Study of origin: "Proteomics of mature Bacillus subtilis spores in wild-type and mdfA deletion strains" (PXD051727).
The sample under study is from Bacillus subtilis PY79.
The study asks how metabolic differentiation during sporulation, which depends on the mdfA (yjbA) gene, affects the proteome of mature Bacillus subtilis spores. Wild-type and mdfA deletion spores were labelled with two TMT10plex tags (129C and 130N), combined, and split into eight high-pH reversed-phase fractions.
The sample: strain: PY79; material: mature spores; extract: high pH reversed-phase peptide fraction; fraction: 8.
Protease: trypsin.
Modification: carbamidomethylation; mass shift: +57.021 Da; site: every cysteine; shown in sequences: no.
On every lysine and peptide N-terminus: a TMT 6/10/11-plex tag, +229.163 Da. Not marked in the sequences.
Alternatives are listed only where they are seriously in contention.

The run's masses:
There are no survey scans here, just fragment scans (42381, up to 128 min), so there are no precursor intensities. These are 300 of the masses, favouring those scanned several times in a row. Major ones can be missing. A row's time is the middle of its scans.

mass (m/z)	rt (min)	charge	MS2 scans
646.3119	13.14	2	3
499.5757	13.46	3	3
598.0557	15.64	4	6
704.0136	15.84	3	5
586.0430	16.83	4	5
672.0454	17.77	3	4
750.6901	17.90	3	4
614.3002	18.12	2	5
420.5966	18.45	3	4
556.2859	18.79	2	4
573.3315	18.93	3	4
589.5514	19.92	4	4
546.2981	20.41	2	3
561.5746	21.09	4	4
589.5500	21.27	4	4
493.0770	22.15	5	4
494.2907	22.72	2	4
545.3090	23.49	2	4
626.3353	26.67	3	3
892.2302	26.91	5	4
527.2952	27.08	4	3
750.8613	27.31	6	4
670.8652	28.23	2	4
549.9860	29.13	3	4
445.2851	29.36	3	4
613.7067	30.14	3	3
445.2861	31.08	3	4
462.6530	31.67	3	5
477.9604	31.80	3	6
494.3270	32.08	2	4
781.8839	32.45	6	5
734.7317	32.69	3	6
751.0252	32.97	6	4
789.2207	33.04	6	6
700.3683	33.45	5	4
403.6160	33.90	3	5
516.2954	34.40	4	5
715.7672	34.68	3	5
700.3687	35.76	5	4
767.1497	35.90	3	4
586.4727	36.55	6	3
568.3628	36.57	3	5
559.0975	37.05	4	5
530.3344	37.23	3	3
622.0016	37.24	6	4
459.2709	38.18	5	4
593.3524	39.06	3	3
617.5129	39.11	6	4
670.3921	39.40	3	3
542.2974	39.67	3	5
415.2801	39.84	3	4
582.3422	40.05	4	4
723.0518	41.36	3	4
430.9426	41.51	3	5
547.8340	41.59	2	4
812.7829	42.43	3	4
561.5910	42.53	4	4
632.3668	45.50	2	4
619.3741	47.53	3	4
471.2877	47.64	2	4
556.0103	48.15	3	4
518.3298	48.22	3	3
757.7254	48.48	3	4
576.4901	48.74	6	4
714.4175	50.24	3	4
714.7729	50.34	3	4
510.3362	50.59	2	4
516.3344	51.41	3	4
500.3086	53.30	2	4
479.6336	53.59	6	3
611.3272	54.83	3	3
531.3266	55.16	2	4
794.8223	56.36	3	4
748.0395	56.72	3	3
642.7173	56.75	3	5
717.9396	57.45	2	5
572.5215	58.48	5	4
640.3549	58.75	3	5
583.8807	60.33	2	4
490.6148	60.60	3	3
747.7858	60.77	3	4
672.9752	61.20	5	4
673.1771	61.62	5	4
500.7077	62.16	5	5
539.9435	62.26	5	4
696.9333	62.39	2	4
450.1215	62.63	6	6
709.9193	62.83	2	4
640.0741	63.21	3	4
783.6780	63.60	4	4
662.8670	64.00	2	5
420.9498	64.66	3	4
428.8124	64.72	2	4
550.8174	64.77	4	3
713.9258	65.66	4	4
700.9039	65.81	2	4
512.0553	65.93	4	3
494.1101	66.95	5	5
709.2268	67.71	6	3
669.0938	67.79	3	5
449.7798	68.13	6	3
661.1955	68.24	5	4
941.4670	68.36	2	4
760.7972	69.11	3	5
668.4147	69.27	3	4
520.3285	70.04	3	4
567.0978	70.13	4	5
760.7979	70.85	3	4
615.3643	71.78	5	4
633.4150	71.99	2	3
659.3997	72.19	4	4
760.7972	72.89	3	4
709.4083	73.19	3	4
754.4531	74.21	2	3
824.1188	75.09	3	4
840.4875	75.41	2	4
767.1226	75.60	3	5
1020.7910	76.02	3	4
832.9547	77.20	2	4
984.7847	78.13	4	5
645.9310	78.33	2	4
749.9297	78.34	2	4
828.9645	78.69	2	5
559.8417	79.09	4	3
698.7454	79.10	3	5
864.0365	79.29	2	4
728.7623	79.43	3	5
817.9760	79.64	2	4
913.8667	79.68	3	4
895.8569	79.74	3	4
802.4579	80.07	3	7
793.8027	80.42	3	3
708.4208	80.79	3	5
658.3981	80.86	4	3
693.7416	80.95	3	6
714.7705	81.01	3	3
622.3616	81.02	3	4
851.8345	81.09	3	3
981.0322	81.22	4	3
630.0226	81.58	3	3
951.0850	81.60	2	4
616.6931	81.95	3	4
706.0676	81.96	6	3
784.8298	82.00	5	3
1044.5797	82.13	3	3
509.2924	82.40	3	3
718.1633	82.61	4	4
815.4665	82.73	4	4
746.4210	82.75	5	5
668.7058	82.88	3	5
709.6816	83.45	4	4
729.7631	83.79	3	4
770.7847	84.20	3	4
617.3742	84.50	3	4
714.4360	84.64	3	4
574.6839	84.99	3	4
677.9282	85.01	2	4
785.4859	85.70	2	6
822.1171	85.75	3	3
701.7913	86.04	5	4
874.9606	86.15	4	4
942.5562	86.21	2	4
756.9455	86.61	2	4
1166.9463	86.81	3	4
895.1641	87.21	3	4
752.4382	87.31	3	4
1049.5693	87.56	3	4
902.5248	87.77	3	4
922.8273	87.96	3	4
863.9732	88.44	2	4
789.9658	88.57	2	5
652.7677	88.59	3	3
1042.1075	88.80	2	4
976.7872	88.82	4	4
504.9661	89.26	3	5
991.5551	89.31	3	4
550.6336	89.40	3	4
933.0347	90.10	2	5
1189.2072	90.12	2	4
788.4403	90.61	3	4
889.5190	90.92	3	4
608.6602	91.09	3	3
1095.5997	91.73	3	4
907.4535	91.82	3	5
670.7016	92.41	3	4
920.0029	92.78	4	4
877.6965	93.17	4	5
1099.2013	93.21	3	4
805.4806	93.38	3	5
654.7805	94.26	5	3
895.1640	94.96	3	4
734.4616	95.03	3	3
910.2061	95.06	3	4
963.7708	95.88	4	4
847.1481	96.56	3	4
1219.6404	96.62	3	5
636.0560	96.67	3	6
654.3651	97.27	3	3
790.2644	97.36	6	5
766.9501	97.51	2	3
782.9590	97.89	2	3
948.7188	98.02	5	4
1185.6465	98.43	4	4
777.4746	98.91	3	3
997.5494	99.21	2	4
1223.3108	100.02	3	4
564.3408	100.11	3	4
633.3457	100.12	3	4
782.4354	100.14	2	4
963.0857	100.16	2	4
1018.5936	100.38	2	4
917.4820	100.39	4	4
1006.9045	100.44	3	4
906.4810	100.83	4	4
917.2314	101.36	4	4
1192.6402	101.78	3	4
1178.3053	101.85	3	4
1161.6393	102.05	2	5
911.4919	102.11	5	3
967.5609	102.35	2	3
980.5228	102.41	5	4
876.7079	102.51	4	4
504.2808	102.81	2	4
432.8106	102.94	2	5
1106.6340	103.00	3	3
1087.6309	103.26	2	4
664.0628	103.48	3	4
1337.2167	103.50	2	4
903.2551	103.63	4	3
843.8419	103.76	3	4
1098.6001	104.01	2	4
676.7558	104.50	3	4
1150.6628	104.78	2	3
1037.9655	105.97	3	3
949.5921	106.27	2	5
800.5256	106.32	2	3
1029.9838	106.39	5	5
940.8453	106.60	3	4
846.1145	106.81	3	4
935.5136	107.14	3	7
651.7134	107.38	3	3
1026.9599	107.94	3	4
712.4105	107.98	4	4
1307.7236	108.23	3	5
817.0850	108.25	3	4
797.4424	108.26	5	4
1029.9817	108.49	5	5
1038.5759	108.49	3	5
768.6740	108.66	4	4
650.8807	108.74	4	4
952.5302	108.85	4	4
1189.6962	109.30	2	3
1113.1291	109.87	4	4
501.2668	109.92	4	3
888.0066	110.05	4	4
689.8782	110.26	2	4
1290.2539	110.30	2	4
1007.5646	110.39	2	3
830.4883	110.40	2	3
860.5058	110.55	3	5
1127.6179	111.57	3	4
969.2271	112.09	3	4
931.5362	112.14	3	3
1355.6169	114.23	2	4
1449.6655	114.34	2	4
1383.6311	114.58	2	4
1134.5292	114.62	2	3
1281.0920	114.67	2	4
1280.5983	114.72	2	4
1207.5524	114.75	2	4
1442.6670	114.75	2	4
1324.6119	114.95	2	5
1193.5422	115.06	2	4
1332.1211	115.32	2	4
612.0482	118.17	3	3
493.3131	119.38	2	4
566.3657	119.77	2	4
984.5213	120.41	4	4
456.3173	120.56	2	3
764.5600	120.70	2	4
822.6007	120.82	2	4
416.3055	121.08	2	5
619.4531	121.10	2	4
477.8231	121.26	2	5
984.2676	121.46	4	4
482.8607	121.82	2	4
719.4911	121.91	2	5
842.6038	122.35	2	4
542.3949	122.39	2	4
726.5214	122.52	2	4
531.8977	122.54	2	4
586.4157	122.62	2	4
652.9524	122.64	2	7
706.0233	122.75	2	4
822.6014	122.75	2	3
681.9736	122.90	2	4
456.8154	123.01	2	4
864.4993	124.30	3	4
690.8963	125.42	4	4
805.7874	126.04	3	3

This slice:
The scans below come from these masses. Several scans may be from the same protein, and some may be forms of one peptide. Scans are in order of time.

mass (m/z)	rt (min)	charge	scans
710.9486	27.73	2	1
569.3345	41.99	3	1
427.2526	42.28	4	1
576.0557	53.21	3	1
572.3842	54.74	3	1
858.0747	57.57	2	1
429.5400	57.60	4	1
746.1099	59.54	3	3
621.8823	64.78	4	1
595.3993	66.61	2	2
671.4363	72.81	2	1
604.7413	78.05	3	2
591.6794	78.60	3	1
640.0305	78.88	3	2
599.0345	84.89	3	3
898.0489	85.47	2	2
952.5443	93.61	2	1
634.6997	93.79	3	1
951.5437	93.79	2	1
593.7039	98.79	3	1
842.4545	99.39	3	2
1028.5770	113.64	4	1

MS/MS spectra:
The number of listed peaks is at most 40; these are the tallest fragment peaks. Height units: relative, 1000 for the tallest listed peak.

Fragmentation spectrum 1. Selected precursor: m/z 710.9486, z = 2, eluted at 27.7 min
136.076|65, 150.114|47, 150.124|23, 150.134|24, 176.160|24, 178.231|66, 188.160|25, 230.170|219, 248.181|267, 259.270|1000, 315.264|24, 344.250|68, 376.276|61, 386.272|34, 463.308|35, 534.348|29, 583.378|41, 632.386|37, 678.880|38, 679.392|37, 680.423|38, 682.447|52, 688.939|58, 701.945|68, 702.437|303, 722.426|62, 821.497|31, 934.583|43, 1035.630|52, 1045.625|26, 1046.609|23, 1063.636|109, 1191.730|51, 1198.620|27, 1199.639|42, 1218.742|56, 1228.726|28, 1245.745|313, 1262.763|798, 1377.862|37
Suggested sequence: RTLVSTASK 0.99
Fragment matches:
- 230.17: cleaved tag
- 376.28: y_1+
- 386.27: b_1+
- 463.31: y_2+
- 534.35: y_3+
- 583.38: b_3-NH3+
- 682.45: b_4-NH3+
- 701.95: p-H2O++
- 702.44: p-NH3++
- 722.43: y_5+
- 821.50: y_6+
- 934.58: y_7+
- 1035.63: y_8+
- 1045.63: b_8+

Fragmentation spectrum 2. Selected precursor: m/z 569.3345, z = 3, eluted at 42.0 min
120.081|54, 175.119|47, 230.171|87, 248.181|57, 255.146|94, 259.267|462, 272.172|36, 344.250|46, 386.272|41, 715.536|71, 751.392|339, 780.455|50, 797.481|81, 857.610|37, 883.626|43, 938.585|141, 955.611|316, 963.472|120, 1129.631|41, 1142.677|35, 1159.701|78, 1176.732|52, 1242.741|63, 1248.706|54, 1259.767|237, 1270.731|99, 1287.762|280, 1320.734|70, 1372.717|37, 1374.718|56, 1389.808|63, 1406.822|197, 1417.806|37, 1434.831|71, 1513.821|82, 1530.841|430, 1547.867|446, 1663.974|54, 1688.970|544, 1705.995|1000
Suggested sequence: RKPDFGQFPR 0.99
Fragment matches:
- 120.08: Imm-F
- 175.12: y_1+
- 230.17: cleaved tag
- 255.15: y_2-NH3+
- 272.17: y_2+
- 386.27: b_1+
- 715.54: a_2+
- 751.39: y_6+
- 938.59: b_4-NH3+
- 955.61: b_4+
- 963.47: y_8+
- 1142.68: b_6-NH3+
- 1159.70: b_6+
- 1259.77: a_7+
- 1270.73: b_7-NH3+
- 1287.76: b_7+
- 1320.73: y_9+
- 1417.81: b_8-NH3+
- 1434.83: b_8+
- 1706.00: p+

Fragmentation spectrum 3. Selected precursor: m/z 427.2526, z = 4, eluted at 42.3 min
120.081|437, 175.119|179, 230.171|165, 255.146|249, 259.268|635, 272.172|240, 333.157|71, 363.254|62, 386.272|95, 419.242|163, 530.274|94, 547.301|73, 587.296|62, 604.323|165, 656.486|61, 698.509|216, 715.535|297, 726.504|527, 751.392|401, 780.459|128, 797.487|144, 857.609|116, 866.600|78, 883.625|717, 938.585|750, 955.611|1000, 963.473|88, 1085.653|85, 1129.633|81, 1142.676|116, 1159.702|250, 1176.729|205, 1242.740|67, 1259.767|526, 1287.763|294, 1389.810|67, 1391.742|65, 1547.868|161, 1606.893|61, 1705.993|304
Same neutral mass as scan 2, at another charge and at about the same time. Recurring here: that scan's b_1+, b_4+, b_6+, b_7+, y_1+, y_2+, y_6+ and y_8+.
Suggested sequence: RKPDFGQFPR 0.99
Fragment matches:
- 120.08: Imm-F
- 175.12: y_1+
- 230.17: cleaved tag
- 255.15: y_2-NH3+
- 272.17: y_2+
- 333.16: internal-FGQ
- 386.27: b_1+
- 419.24: y_3+
- 530.27: y_4-NH3+
- 547.30: y_4+
- 587.30: y_5-NH3+
- 604.32: y_5+
- 715.54: a_2+
- 726.50: b_2-NH3+
- 751.39: y_6+
- 938.59: b_4-NH3+
- 955.61: b_4+
- 963.47: y_8+
- 1085.65: b_5-NH3+
- 1142.68: b_6-NH3+
- 1159.70: b_6+
- 1259.77: a_7+
- 1287.76: b_7+
- 1705.99: p+

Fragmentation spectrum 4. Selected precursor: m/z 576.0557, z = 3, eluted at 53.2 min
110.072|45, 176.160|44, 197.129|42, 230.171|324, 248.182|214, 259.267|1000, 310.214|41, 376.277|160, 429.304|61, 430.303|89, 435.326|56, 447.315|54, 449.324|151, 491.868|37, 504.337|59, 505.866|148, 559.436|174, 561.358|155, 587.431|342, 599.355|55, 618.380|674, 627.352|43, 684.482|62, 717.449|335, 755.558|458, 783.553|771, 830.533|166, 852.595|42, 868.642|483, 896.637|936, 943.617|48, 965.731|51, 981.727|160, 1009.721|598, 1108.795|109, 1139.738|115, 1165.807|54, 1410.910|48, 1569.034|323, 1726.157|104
Suggested sequence: KPVILVGGGAK 0.99
Fragment matches:
- 197.13: internal-PV
- 230.17: cleaved tag
- 310.21: internal-PVI
- 376.28: y_1+
- 429.30: y_2-H2O+
- 447.32: y_2+
- 504.34: y_3+
- 559.44: a_1+
- 561.36: y_4+
- 587.43: b_1+
- 618.38: y_5+
- 684.48: b_2+
- 717.45: y_6+
- 755.56: a_3+
- 783.55: b_3+
- 830.53: y_7+
- 868.64: a_4+
- 896.64: b_4+
- 943.62: y_8+
- 981.73: a_5+
- 1009.72: b_5+
- 1108.80: b_6+
- 1139.74: y_10+
- 1165.81: b_7+
- 1726.16: p+

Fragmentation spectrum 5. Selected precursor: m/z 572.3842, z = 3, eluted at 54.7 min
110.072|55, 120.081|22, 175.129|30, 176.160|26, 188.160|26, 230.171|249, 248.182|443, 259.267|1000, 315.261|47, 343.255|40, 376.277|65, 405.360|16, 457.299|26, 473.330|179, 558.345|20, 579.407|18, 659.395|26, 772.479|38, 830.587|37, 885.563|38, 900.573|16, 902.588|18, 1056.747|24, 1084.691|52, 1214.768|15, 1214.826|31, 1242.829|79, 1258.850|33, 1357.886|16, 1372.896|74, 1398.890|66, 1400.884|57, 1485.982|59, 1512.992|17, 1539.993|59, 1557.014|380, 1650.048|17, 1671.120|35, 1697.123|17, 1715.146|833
Suggested sequence: INTTLLKPK 0.99
Fragment matches:
- 230.17: cleaved tag
- 315.26: a_1+
- 343.26: b_1+
- 376.28: y_1+
- 457.30: b_2+
- 473.33: y_2+
- 558.35: b_3+
- 579.41: y_6++
- 659.40: b_4+
- 772.48: b_5+
- 830.59: y_3+
- 885.56: b_6+
- 1214.83: a_7+
- 1242.83: b_7+
- 1258.85: y_7+
- 1372.90: y_8+
- 1715.15: p+

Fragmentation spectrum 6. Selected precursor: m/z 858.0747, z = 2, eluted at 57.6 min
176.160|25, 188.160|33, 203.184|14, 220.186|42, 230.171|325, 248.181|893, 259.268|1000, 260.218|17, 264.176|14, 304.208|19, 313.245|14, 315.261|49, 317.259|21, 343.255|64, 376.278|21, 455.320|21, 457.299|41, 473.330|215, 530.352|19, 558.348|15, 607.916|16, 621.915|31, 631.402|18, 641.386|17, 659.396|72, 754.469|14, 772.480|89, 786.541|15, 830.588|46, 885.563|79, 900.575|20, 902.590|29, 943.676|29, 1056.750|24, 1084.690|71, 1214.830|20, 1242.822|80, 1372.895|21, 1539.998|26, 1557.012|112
Same neutral mass as scan 5, in a different charge state, but 3 min later. Shared peaks include that scan's b_4+, b_5+, b_6+, b_7+, y_1+, y_2+, y_3+ and y_8+.
Suggested sequence: INTTLLKPK 0.99
Fragment matches:
- 230.17: cleaved tag
- 315.26: a_1+
- 343.26: b_1+
- 376.28: y_1+
- 455.32: y_2-H2O+
- 457.30: b_2+
- 473.33: y_2+
- 530.35: a_3+
- 558.35: b_3+
- 621.92: b_7++
- 631.40: a_4+
- 641.39: b_4-H2O+
- 659.40: b_4+
- 754.47: b_5-H2O+
- 772.48: b_5+
- 830.59: y_3+
- 885.56: b_6+
- 943.68: y_4+
- 1056.75: y_5+
- 1214.83: a_7+
- 1242.82: b_7+
- 1372.90: y_8+

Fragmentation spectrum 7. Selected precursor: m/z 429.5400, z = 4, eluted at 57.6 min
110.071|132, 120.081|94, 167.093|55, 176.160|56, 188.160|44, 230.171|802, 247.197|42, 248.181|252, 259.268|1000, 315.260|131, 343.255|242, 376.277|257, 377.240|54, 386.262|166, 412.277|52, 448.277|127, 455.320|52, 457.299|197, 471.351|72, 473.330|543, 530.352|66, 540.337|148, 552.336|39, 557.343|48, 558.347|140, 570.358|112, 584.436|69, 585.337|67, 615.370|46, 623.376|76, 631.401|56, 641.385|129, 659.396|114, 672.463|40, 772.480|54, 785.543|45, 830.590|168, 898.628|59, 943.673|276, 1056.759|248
The same neutral mass as scan 5, in a different charge state, but 3 min later. Recurring here: that scan's b_1+, b_2+, b_3+, b_4+, b_5+, y_1+, y_2+ and y_3+.
Suggested sequence: INTTLLKPK 0.99
Fragment matches:
- 230.17: cleaved tag
- 315.26: a_1+
- 343.26: b_1+
- 376.28: y_1+
- 455.32: y_2-H2O+
- 457.30: b_2+
- 471.35: internal-LK
- 473.33: y_2+
- 530.35: a_3+
- 540.34: b_3-H2O+
- 558.35: b_3+
- 584.44: internal-LLK
- 631.40: a_4+
- 641.39: b_4-H2O+
- 659.40: b_4+
- 772.48: b_5+
- 830.59: y_3+
- 943.67: y_4+
- 1056.76: y_5+

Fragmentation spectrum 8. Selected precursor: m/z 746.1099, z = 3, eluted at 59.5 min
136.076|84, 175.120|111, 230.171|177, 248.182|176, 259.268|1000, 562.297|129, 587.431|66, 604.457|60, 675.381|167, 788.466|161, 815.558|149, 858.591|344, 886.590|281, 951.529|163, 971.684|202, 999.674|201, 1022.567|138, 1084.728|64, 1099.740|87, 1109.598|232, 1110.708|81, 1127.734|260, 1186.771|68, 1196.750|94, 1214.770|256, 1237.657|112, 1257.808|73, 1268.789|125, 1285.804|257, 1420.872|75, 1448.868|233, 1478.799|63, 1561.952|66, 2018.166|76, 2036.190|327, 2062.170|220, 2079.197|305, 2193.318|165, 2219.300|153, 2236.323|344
Suggested sequence: TGSSLIQVIKNLWYR 0.40; or anything else 0.60
Fragment matches:
- 136.08: Imm-Y
- 175.12: y_1+
- 562.30: b_4+
- 675.38: b_5+
- 788.47: b_6+
- 1448.87: y_9+
- 1561.95: y_10+
- 2062.17: b_14+

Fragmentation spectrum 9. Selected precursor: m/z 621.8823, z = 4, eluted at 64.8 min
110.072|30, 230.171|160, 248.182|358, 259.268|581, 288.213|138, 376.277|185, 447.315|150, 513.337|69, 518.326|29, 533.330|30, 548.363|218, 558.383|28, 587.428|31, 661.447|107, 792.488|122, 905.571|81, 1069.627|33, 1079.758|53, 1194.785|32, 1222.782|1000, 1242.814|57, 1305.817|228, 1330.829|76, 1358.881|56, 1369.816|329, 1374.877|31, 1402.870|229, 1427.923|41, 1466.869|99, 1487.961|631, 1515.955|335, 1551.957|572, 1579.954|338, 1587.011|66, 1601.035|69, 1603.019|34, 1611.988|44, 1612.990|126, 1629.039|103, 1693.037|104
Suggested sequence: KKYDM(ox)PIIMLTAK 0.99
Fragment matches:
- 230.17: cleaved tag
- 376.28: y_1+
- 447.32: y_2+
- 548.36: y_3+
- 587.43: b_1+
- 661.45: y_4+
- 792.49: y_5+
- 905.57: y_6+
- 1079.76: a_3+
- 1194.79: a_4+
- 1222.78: b_4+
- 1305.82: b_5-CH4SO+
- 1369.82: b_5+
- 1402.87: b_6-CH4SO+
- 1466.87: b_6+
- 1515.96: b_7-CH4SO+
- 1551.96: a_7+
- 1579.95: b_7+
- 1629.04: b_8-CH4SO+
- 1693.04: b_8+

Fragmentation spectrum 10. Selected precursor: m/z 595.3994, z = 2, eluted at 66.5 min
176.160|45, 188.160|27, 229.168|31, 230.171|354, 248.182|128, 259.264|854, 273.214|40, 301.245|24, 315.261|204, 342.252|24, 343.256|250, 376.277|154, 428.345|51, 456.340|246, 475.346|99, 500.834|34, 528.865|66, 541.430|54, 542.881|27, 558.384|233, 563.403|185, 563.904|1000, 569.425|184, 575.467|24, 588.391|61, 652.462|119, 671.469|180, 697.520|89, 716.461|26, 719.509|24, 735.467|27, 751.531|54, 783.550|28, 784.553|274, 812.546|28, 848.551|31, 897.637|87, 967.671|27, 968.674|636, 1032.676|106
Suggested sequence: not identified

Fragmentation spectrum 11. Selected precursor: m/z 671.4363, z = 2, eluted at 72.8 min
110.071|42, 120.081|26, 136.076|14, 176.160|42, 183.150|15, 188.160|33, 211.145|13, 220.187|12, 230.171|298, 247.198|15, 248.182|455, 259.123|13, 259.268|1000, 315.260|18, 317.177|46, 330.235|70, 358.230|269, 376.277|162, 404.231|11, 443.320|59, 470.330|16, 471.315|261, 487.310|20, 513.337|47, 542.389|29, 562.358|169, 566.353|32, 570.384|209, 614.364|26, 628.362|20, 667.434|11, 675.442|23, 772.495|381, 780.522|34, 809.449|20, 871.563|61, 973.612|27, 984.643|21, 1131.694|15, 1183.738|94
Suggested sequence: QIVPIWK 0.99
Fragment matches:
- 183.15: internal-PI-CO
- 211.15: internal-PI
- 230.17: cleaved tag
- 330.24: a_1+
- 358.23: b_1+
- 376.28: y_1+
- 443.32: a_2+
- 471.32: b_2+
- 542.39: a_3+
- 562.36: y_2+
- 570.38: b_3+
- 667.43: b_4+
- 675.44: y_3+
- 772.50: y_4+
- 780.52: b_5+
- 871.56: y_5+
- 984.64: y_6+

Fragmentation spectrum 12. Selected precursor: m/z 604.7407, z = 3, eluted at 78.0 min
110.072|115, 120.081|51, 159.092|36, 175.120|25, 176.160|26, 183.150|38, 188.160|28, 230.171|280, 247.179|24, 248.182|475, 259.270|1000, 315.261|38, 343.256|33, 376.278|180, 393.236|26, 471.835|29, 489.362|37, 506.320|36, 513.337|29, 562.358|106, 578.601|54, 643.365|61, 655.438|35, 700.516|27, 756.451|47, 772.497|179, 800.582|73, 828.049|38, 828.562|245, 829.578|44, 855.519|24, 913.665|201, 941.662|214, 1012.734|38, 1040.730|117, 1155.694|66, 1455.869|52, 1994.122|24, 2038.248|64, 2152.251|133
Against scan 11, this peptide measures about 470.34 Da heavier. Recurring here: scan 11's y_1+, y_2+ and y_4+. Shifted by that mass: scan 11's b_2+ to 941.66 (b_4+ here), b_3+ to 1040.73 (b_5+ here).
Suggested sequence: IKQIVPIWK 0.99
Fragment matches:
- 159.09: Imm-W
- 230.17: cleaved tag
- 315.26: a_1+
- 343.26: b_1+
- 376.28: y_1+
- 562.36: y_2+
- 700.52: b_2+
- 772.50: y_4+
- 800.58: a_3+
- 913.67: a_4+
- 941.66: b_4+
- 1012.73: a_5+
- 1040.73: b_5+

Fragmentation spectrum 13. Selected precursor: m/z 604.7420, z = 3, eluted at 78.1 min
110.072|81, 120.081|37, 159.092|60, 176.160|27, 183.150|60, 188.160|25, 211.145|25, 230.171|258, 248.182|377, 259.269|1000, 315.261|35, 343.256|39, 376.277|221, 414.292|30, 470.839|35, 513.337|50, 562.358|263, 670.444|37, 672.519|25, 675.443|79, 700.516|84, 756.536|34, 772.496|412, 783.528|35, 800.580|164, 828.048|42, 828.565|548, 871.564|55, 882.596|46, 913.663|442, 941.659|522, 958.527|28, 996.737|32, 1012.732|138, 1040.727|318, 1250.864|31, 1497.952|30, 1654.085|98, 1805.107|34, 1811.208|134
Same precursor as scan 12 and at about the same time. Shared peaks include that scan's b_1+, b_2+, b_4+, b_5+, y_1+, y_2+ and y_4+.
Suggested sequence: IKQIVPIWK 0.99
Fragment matches:
- 159.09: Imm-W
- 183.15: internal-PI-CO
- 211.15: internal-PI
- 230.17: cleaved tag
- 315.26: a_1+
- 343.26: b_1+
- 376.28: y_1+
- 562.36: y_2+
- 672.52: a_2+
- 675.44: y_3+
- 700.52: b_2+
- 772.50: y_4+
- 800.58: a_3+
- 871.56: y_5+
- 913.66: a_4+
- 941.66: b_4+
- 1012.73: a_5+
- 1040.73: b_5+
- 1250.86: b_7+

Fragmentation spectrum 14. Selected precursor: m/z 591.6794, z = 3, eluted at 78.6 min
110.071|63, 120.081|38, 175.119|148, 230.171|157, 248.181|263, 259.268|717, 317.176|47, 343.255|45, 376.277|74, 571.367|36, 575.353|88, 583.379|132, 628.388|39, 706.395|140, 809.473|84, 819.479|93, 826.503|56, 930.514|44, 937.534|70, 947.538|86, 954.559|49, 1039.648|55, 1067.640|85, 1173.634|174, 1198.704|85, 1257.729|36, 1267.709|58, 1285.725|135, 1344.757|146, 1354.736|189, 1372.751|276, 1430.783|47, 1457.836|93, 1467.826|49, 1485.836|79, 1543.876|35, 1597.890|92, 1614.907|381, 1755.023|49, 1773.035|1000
Suggested sequence: ITRPEQLMSSLLR 0.99
Fragment matches:
- 175.12: y_1+
- 230.17: cleaved tag
- 343.26: b_1+
- 575.35: y_5+
- 583.38: b_3-NH3+
- 706.40: y_6+
- 809.47: b_5-NH3+
- 819.48: y_7+
- 826.50: b_5+
- 930.51: y_8-NH3+
- 937.53: b_6-NH3+
- 947.54: y_8+
- 954.56: b_6+
- 1039.65: a_7+
- 1067.64: b_7+
- 1173.63: y_10+
- 1257.73: a_9+
- 1267.71: b_9-H2O+
- 1285.73: b_9+
- 1344.76: a_10+
- 1354.74: b_10-H2O+
- 1372.75: b_10+
- 1430.78: y_12+
- 1457.84: a_11+
- 1467.83: b_11-H2O+
- 1485.84: b_11+
- 1773.04: p+

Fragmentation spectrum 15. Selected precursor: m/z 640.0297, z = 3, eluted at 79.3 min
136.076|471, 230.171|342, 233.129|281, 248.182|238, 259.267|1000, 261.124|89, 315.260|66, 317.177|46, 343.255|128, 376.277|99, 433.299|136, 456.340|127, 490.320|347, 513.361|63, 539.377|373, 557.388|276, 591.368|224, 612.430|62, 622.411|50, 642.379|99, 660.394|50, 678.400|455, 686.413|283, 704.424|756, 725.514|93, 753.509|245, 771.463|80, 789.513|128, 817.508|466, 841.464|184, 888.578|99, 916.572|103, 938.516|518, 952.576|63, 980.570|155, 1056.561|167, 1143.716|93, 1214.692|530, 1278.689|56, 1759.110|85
Suggested sequence: LLTM(ox)LYPYSTGGK 0.99
Fragment matches:
- 136.08: Imm-Y
- 230.17: cleaved tag
- 233.13: internal-YP-CO
- 261.12: internal-YP
- 315.26: a_1+
- 343.26: b_1+
- 376.28: y_1+
- 433.30: y_2+
- 456.34: b_2+
- 490.32: y_3+
- 539.38: b_3-H2O+
- 557.39: b_3+
- 591.37: y_4+
- 660.39: y_5-H2O+
- 678.40: y_5+
- 686.41: b_4-H2O+
- 704.42: b_4+
- 753.51: b_5-CH4SO+
- 789.51: a_5+
- 817.51: b_5+
- 841.46: y_6+
- 916.57: b_6-CH4SO+
- 938.52: y_7+
- 952.58: a_6+
- 980.57: b_6+

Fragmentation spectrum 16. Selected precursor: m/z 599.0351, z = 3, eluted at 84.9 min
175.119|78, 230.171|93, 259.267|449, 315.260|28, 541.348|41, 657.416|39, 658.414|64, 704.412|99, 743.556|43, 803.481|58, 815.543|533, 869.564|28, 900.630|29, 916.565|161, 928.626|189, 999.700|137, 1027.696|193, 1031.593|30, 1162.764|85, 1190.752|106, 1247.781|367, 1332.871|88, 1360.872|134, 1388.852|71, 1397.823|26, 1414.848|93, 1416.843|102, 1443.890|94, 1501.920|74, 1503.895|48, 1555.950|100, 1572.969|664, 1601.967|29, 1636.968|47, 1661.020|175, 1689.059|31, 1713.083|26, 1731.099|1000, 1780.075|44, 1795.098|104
Suggested sequence: LKDLVYGLM(ox)LR 0.99
Fragment matches:
- 175.12: y_1+
- 230.17: cleaved tag
- 315.26: a_1+
- 541.35: y_5-CH4SO+
- 704.41: y_6-CH4SO+
- 803.48: y_7-CH4SO+
- 815.54: b_3+
- 900.63: a_4+
- 916.57: y_8-CH4SO+
- 928.63: b_4+
- 999.70: a_5+
- 1027.70: b_5+
- 1031.59: y_9-CH4SO+
- 1162.76: a_6+
- 1190.75: b_6+
- 1247.78: b_7+
- 1332.87: a_8+
- 1360.87: b_8+
- 1388.85: y_10-CH4SO+
- 1795.10: p+

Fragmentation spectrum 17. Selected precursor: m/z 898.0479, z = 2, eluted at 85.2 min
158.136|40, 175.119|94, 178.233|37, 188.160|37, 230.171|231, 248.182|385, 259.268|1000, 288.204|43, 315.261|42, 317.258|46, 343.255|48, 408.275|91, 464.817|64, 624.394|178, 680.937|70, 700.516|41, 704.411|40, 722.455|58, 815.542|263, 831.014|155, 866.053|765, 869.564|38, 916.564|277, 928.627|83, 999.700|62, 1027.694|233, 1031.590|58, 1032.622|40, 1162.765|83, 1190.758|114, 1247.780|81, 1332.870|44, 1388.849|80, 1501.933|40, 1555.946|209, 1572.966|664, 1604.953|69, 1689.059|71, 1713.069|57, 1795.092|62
Same neutral mass as scan 16, at another charge and at about the same time. Recurring here: scan 16's b_3+, b_4+, b_5+, b_6+, b_7+ and y_1+.
Suggested sequence: LKDLVYGLM(ox)LR 0.99
Fragment matches:
- 175.12: y_1+
- 230.17: cleaved tag
- 288.20: y_2+
- 315.26: a_1+
- 343.26: b_1+
- 624.39: b_7++
- 680.94: b_8++
- 700.52: b_2+
- 704.41: y_6-CH4SO+
- 815.54: b_3+
- 866.05: p-CH4SO++
- 916.56: y_8-CH4SO+
- 928.63: b_4+
- 999.70: a_5+
- 1027.69: b_5+
- 1031.59: y_9-CH4SO+
- 1162.77: a_6+
- 1190.76: b_6+
- 1247.78: b_7+
- 1388.85: y_10-CH4SO+
- 1795.09: p+

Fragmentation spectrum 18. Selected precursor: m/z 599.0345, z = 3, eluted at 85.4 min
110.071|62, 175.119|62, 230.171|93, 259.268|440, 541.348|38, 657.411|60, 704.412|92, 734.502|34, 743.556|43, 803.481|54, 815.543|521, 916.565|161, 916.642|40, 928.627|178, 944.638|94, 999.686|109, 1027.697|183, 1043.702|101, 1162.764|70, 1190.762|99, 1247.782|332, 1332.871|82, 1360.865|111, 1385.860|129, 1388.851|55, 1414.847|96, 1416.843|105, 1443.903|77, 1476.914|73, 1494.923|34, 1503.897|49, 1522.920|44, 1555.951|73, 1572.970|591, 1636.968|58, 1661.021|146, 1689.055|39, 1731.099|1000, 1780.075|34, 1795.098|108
The same neutral mass as scan 17, at another charge and at about the same time. Shared peaks include that scan's b_3+, b_4+, b_5+, b_6+, b_7+ and y_1+.
Suggested sequence: LKDLVYGLM(ox)LR 0.99
Fragment matches:
- 175.12: y_1+
- 230.17: cleaved tag
- 541.35: y_5-CH4SO+
- 704.41: y_6-CH4SO+
- 803.48: y_7-CH4SO+
- 815.54: b_3+
- 916.57: y_8-CH4SO+
- 928.63: b_4+
- 1027.70: b_5+
- 1162.76: a_6+
- 1190.76: b_6+
- 1247.78: b_7+
- 1332.87: a_8+
- 1360.87: b_8+
- 1388.85: y_10-CH4SO+
- 1443.90: b_9-CH4SO+
- 1795.10: p+

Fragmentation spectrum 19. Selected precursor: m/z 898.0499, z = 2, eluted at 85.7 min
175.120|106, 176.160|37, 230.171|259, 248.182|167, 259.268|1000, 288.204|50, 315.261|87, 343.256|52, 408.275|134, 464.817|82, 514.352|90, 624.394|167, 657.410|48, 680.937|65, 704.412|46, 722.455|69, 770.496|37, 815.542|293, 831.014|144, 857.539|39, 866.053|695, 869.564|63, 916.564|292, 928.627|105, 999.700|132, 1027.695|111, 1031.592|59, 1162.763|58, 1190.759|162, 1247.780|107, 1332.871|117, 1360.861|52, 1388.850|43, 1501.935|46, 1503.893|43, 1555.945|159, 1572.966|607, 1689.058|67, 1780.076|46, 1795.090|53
Same neutral mass as scan 16, at another charge. Shared peaks include that scan's b_3+, b_4+, b_5+, b_6+, b_7+, b_8+ and y_1+.
Suggested sequence: LKDLVYGLM(ox)LR 0.99
Fragment matches:
- 175.12: y_1+
- 230.17: cleaved tag
- 288.20: y_2+
- 315.26: a_1+
- 343.26: b_1+
- 514.35: b_5++
- 624.39: b_7++
- 680.94: b_8++
- 704.41: y_6-CH4SO+
- 815.54: b_3+
- 866.05: p-CH4SO++
- 916.56: y_8-CH4SO+
- 928.63: b_4+
- 999.70: a_5+
- 1027.70: b_5+
- 1031.59: y_9-CH4SO+
- 1162.76: a_6+
- 1190.76: b_6+
- 1247.78: b_7+
- 1332.87: a_8+
- 1360.86: b_8+
- 1388.85: y_10-CH4SO+
- 1795.09: p+

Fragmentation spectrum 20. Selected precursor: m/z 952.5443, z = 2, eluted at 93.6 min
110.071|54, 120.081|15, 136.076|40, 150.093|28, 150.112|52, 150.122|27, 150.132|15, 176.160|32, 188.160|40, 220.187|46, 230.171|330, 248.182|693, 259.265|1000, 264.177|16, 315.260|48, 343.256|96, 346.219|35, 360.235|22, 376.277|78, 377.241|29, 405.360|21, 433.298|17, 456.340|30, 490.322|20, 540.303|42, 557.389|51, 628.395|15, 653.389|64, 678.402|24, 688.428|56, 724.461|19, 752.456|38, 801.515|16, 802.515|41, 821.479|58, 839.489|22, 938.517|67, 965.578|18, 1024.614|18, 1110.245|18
Suggested sequence: LLTMLYPYSTGGK picked at isotope +2 0.99
Fragment matches:
- 136.08: Imm-Y
- 230.17: cleaved tag
- 315.26: a_1+
- 343.26: b_1+
- 376.28: y_1+
- 433.30: y_2+
- 456.34: b_2+
- 490.32: y_3+
- 557.39: b_3+
- 678.40: y_5+
- 688.43: b_4+
- 801.52: b_5+
- 802.52: b_5+ isotope
- 938.52: y_7+

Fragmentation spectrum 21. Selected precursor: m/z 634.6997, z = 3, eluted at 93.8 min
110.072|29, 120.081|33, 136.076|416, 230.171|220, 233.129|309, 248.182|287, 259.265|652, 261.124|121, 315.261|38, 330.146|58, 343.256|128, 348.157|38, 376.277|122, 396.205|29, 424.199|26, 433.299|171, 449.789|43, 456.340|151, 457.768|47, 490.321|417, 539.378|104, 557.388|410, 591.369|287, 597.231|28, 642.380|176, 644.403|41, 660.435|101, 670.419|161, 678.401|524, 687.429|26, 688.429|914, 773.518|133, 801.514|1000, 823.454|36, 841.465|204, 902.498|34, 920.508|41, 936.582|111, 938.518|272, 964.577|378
Relative to scan 15, this peptide measures about 15.99 Da lighter. The peaks in common include scan 15's b_3+, y_1+, y_2+, y_3+, y_4+, y_5+, y_6+ and y_7+. Moved by the same mass: scan 15's b_4+ to 688.43, b_5+ to 801.51, b_6+ to 964.58.
Suggested sequence: LLTMLYPYSTGGK 0.99
Fragment matches:
- 136.08: Imm-Y
- 230.17: cleaved tag
- 233.13: internal-YP-CO
- 261.12: internal-YP
- 315.26: a_1+
- 330.15: internal-PYS-H2O
- 343.26: b_1+
- 348.16: internal-PYS
- 376.28: y_1+
- 433.30: y_2+
- 456.34: b_2+
- 490.32: y_3+
- 539.38: b_3-H2O+
- 557.39: b_3+
- 591.37: y_4+
- 660.44: a_4+
- 670.42: b_4-H2O+
- 678.40: y_5+
- 688.43: b_4+
- 773.52: a_5+
- 801.51: b_5+
- 823.45: y_6-H2O+
- 841.47: y_6+
- 920.51: y_7-H2O+
- 936.58: a_6+
- 938.52: y_7+
- 964.58: b_6+

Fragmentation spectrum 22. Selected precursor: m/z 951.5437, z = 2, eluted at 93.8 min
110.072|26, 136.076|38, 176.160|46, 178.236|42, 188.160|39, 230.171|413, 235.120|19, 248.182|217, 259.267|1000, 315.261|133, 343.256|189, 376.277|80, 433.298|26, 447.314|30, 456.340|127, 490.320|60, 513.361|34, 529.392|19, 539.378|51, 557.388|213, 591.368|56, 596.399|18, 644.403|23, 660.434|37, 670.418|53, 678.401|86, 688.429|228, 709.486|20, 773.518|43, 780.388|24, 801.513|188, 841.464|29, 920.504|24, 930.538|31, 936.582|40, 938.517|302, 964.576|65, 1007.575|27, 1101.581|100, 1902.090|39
Same neutral mass as scan 21, at another charge and at about the same time. Shared peaks include scan 21's b_6+, y_1+, y_2+, y_3+, y_4+, y_5+, y_6+ and y_7+.
Suggested sequence: LLTMLYPYSTGGK 0.99
Fragment matches:
- 136.08: Imm-Y
- 230.17: cleaved tag
- 315.26: a_1+
- 343.26: b_1+
- 376.28: y_1+
- 433.30: y_2+
- 456.34: b_2+
- 490.32: y_3+
- 529.39: a_3+
- 539.38: b_3-H2O+
- 557.39: b_3+
- 591.37: y_4+
- 660.43: a_4+
- 670.42: b_4-H2O+
- 678.40: y_5+
- 688.43: b_4+
- 773.52: a_5+
- 801.51: b_5+
- 841.46: y_6+
- 920.50: y_7-H2O+
- 936.58: a_6+
- 938.52: y_7+
- 964.58: b_6+
- 1101.58: y_8+
- 1902.09: p+

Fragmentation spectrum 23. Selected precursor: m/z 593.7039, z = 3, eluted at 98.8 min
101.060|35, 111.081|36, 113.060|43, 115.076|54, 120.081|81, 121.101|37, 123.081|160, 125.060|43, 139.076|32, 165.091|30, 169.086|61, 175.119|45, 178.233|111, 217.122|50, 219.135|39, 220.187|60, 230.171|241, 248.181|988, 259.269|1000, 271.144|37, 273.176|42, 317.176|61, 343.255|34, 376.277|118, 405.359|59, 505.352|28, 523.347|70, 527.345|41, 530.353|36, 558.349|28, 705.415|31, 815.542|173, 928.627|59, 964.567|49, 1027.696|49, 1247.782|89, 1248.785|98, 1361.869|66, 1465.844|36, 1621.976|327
Compared with scan 17, the neutral mass is about 15.99 Da lighter. Shared peaks include that scan's b_1+, b_3+, b_4+, b_5+, b_7+ and y_1+.
Suggested sequence: LKDLVYGLMLR 0.90
Fragment matches:
- 175.12: y_1+
- 230.17: cleaved tag
- 343.26: b_1+
- 815.54: b_3+
- 928.63: b_4+
- 964.57: y_8+
- 1027.70: b_5+
- 1247.78: b_7+
- 1248.79: b_7+ isotope

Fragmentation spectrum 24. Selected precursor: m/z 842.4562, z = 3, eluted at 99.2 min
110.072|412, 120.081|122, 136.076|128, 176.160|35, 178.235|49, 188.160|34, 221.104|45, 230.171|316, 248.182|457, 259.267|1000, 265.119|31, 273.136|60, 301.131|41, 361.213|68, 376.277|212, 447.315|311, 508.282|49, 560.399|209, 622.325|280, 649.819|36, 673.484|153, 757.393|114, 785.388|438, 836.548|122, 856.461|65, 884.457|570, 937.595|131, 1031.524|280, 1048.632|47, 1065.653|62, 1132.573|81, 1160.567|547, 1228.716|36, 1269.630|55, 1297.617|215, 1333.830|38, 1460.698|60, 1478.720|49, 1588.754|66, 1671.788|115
Suggested sequence: MFNYVFEHYQTYLIAK 0.90
Fragment matches:
- 110.07: Imm-H
- 120.08: Imm-F
- 136.08: Imm-Y
- 230.17: cleaved tag
- 265.12: internal-TY
- 273.14: internal-HY-CO
- 301.13: internal-HY
- 361.21: b_1+
- 376.28: y_1+
- 447.32: y_2+
- 508.28: b_2+
- 560.40: y_3+
- 622.33: b_3+
- 673.48: y_4+
- 757.39: a_4+
- 785.39: b_4+
- 836.55: y_5+
- 856.46: a_5+
- 884.46: b_5+
- 937.60: y_6+
- 1031.52: b_6+
- 1048.63: y_7-NH3+
- 1065.65: y_7+
- 1132.57: a_7+
- 1160.57: b_7+
- 1228.72: y_8+
- 1460.70: b_9+
- 1588.75: b_10+
- 1671.79: b_11-H2O+

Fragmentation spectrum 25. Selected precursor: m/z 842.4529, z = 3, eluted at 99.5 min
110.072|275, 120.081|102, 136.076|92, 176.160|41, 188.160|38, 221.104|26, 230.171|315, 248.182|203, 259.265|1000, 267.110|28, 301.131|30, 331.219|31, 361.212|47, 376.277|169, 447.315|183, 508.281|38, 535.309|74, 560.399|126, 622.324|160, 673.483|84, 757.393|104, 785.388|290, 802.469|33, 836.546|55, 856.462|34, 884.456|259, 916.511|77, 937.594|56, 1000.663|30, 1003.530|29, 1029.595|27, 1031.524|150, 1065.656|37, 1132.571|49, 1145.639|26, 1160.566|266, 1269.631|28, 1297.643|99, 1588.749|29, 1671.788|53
The same precursor as scan 24 and at about the same time. The peaks in common include scan 24's b_10+, y_1+, y_2+, y_3+, y_4+, y_5+, y_6+ and y_7+.
Suggested sequence: MFNYVFEHYQTYLIAK 0.90
Fragment matches:
- 110.07: Imm-H
- 120.08: Imm-F
- 136.08: Imm-Y
- 230.17: cleaved tag
- 267.11: internal-EH
- 301.13: internal-HY
- 361.21: b_1+
- 376.28: y_1+
- 447.32: y_2+
- 508.28: b_2+
- 560.40: y_3+
- 622.32: b_3+
- 673.48: y_4+
- 757.39: a_4+
- 785.39: b_4+
- 836.55: y_5+
- 856.46: a_5+
- 884.46: b_5+
- 937.59: y_6+
- 1003.53: a_6+
- 1031.52: b_6+
- 1065.66: y_7+
- 1132.57: a_7+
- 1160.57: b_7+
- 1588.75: b_10+
- 1671.79: b_11-H2O+

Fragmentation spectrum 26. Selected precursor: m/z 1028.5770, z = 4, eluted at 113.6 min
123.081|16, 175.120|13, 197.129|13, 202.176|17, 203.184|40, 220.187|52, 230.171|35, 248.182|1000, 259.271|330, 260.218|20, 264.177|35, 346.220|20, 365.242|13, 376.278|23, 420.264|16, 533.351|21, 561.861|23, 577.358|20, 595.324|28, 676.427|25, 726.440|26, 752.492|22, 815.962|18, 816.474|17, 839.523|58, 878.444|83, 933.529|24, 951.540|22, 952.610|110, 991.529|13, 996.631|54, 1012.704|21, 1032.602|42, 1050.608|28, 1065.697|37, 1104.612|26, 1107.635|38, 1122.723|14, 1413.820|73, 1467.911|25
Suggested sequence: IYAVSTSVGPGAANLVAAAGTALANNIPVLLIPADTFATR picked at isotope +1 0.80; or anything else 0.20
Fragment matches:
- 175.12: y_1+
- 230.17: cleaved tag
- 577.36: b_3+
- 595.32: y_5+
- 676.43: b_4+
- 878.44: y_8+
- 933.53: b_7-H2O+
- 951.54: b_7+
- 991.53: y_9+
- 1032.60: b_8-H2O+
- 1050.61: b_8+
- 1104.61: y_10+
- 1107.64: b_9+
- 1413.82: y_13+

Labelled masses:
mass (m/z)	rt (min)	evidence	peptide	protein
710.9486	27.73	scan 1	RTLVSTASK	dacB
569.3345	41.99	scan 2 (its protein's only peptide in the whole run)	RKPDFGQFPR	menB (rests on one peptide)
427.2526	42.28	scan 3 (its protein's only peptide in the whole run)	RKPDFGQFPR	menB (rests on one peptide)
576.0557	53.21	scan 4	KPVILVGGGAK	iolD
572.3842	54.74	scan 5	INTTLLKPK	dacB
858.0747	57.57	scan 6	INTTLLKPK	dacB
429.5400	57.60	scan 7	INTTLLKPK	dacB
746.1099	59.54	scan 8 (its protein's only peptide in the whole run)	TGSSLIQVIKNLWYR (only a guess)	Conjugal transfer protein (A0A0D1JBX6), if the peptide is right (rests on one peptide)
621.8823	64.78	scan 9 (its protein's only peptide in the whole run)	KKYDM(ox)PIIMLTAK	walR (rests on one peptide)
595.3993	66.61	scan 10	unknown	-
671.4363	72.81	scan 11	QIVPIWK	moaE
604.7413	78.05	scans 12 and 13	IKQIVPIWK	moaE
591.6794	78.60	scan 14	ITRPEQLMSSLLR	iolD
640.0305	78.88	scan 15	LLTM(ox)LYPYSTGGK	dacB
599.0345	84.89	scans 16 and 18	LKDLVYGLM(ox)LR	dacB
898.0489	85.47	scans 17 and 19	LKDLVYGLM(ox)LR	dacB
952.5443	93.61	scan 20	LLTMLYPYSTGGK picked at isotope +2	dacB
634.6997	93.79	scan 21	LLTMLYPYSTGGK	dacB
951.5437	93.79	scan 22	LLTMLYPYSTGGK	dacB
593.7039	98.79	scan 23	LKDLVYGLMLR	dacB
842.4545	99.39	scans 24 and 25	MFNYVFEHYQTYLIAK	dacB
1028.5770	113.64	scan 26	IYAVSTSVGPGAANLVAAAGTALANNIPVLLIPADTFATR picked at isotope +1 (uncertain)	iolD, if the peptide is right

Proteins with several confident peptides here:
- Scans 1, 5, 6, 7, 15, 16, 17, 18, 19, 20, 21, 22, 23, 24 and 25: 5 peptides of D-alanyl-D-alanine carboxypeptidase DacB (dacB, P35150). These scans cover residues 104-114, 208-220, 229-237, 259-274 and 310-318 of its 382 residues.
- Scans 4 and 14: 2 peptides of 3D-(3,5/4)-trihydroxycyclohexane-1,2-dione hydrolase (iolD, P42415). These scans cover residues 157-169 and 232-242 of its 637 residues. Scan 26 may belong here too.
- Scans 11, 12 and 13: 2 peptides of Molybdopterin synthase catalytic subunit (moaE, O31705). These scans cover residues 115-123 of its 157 residues.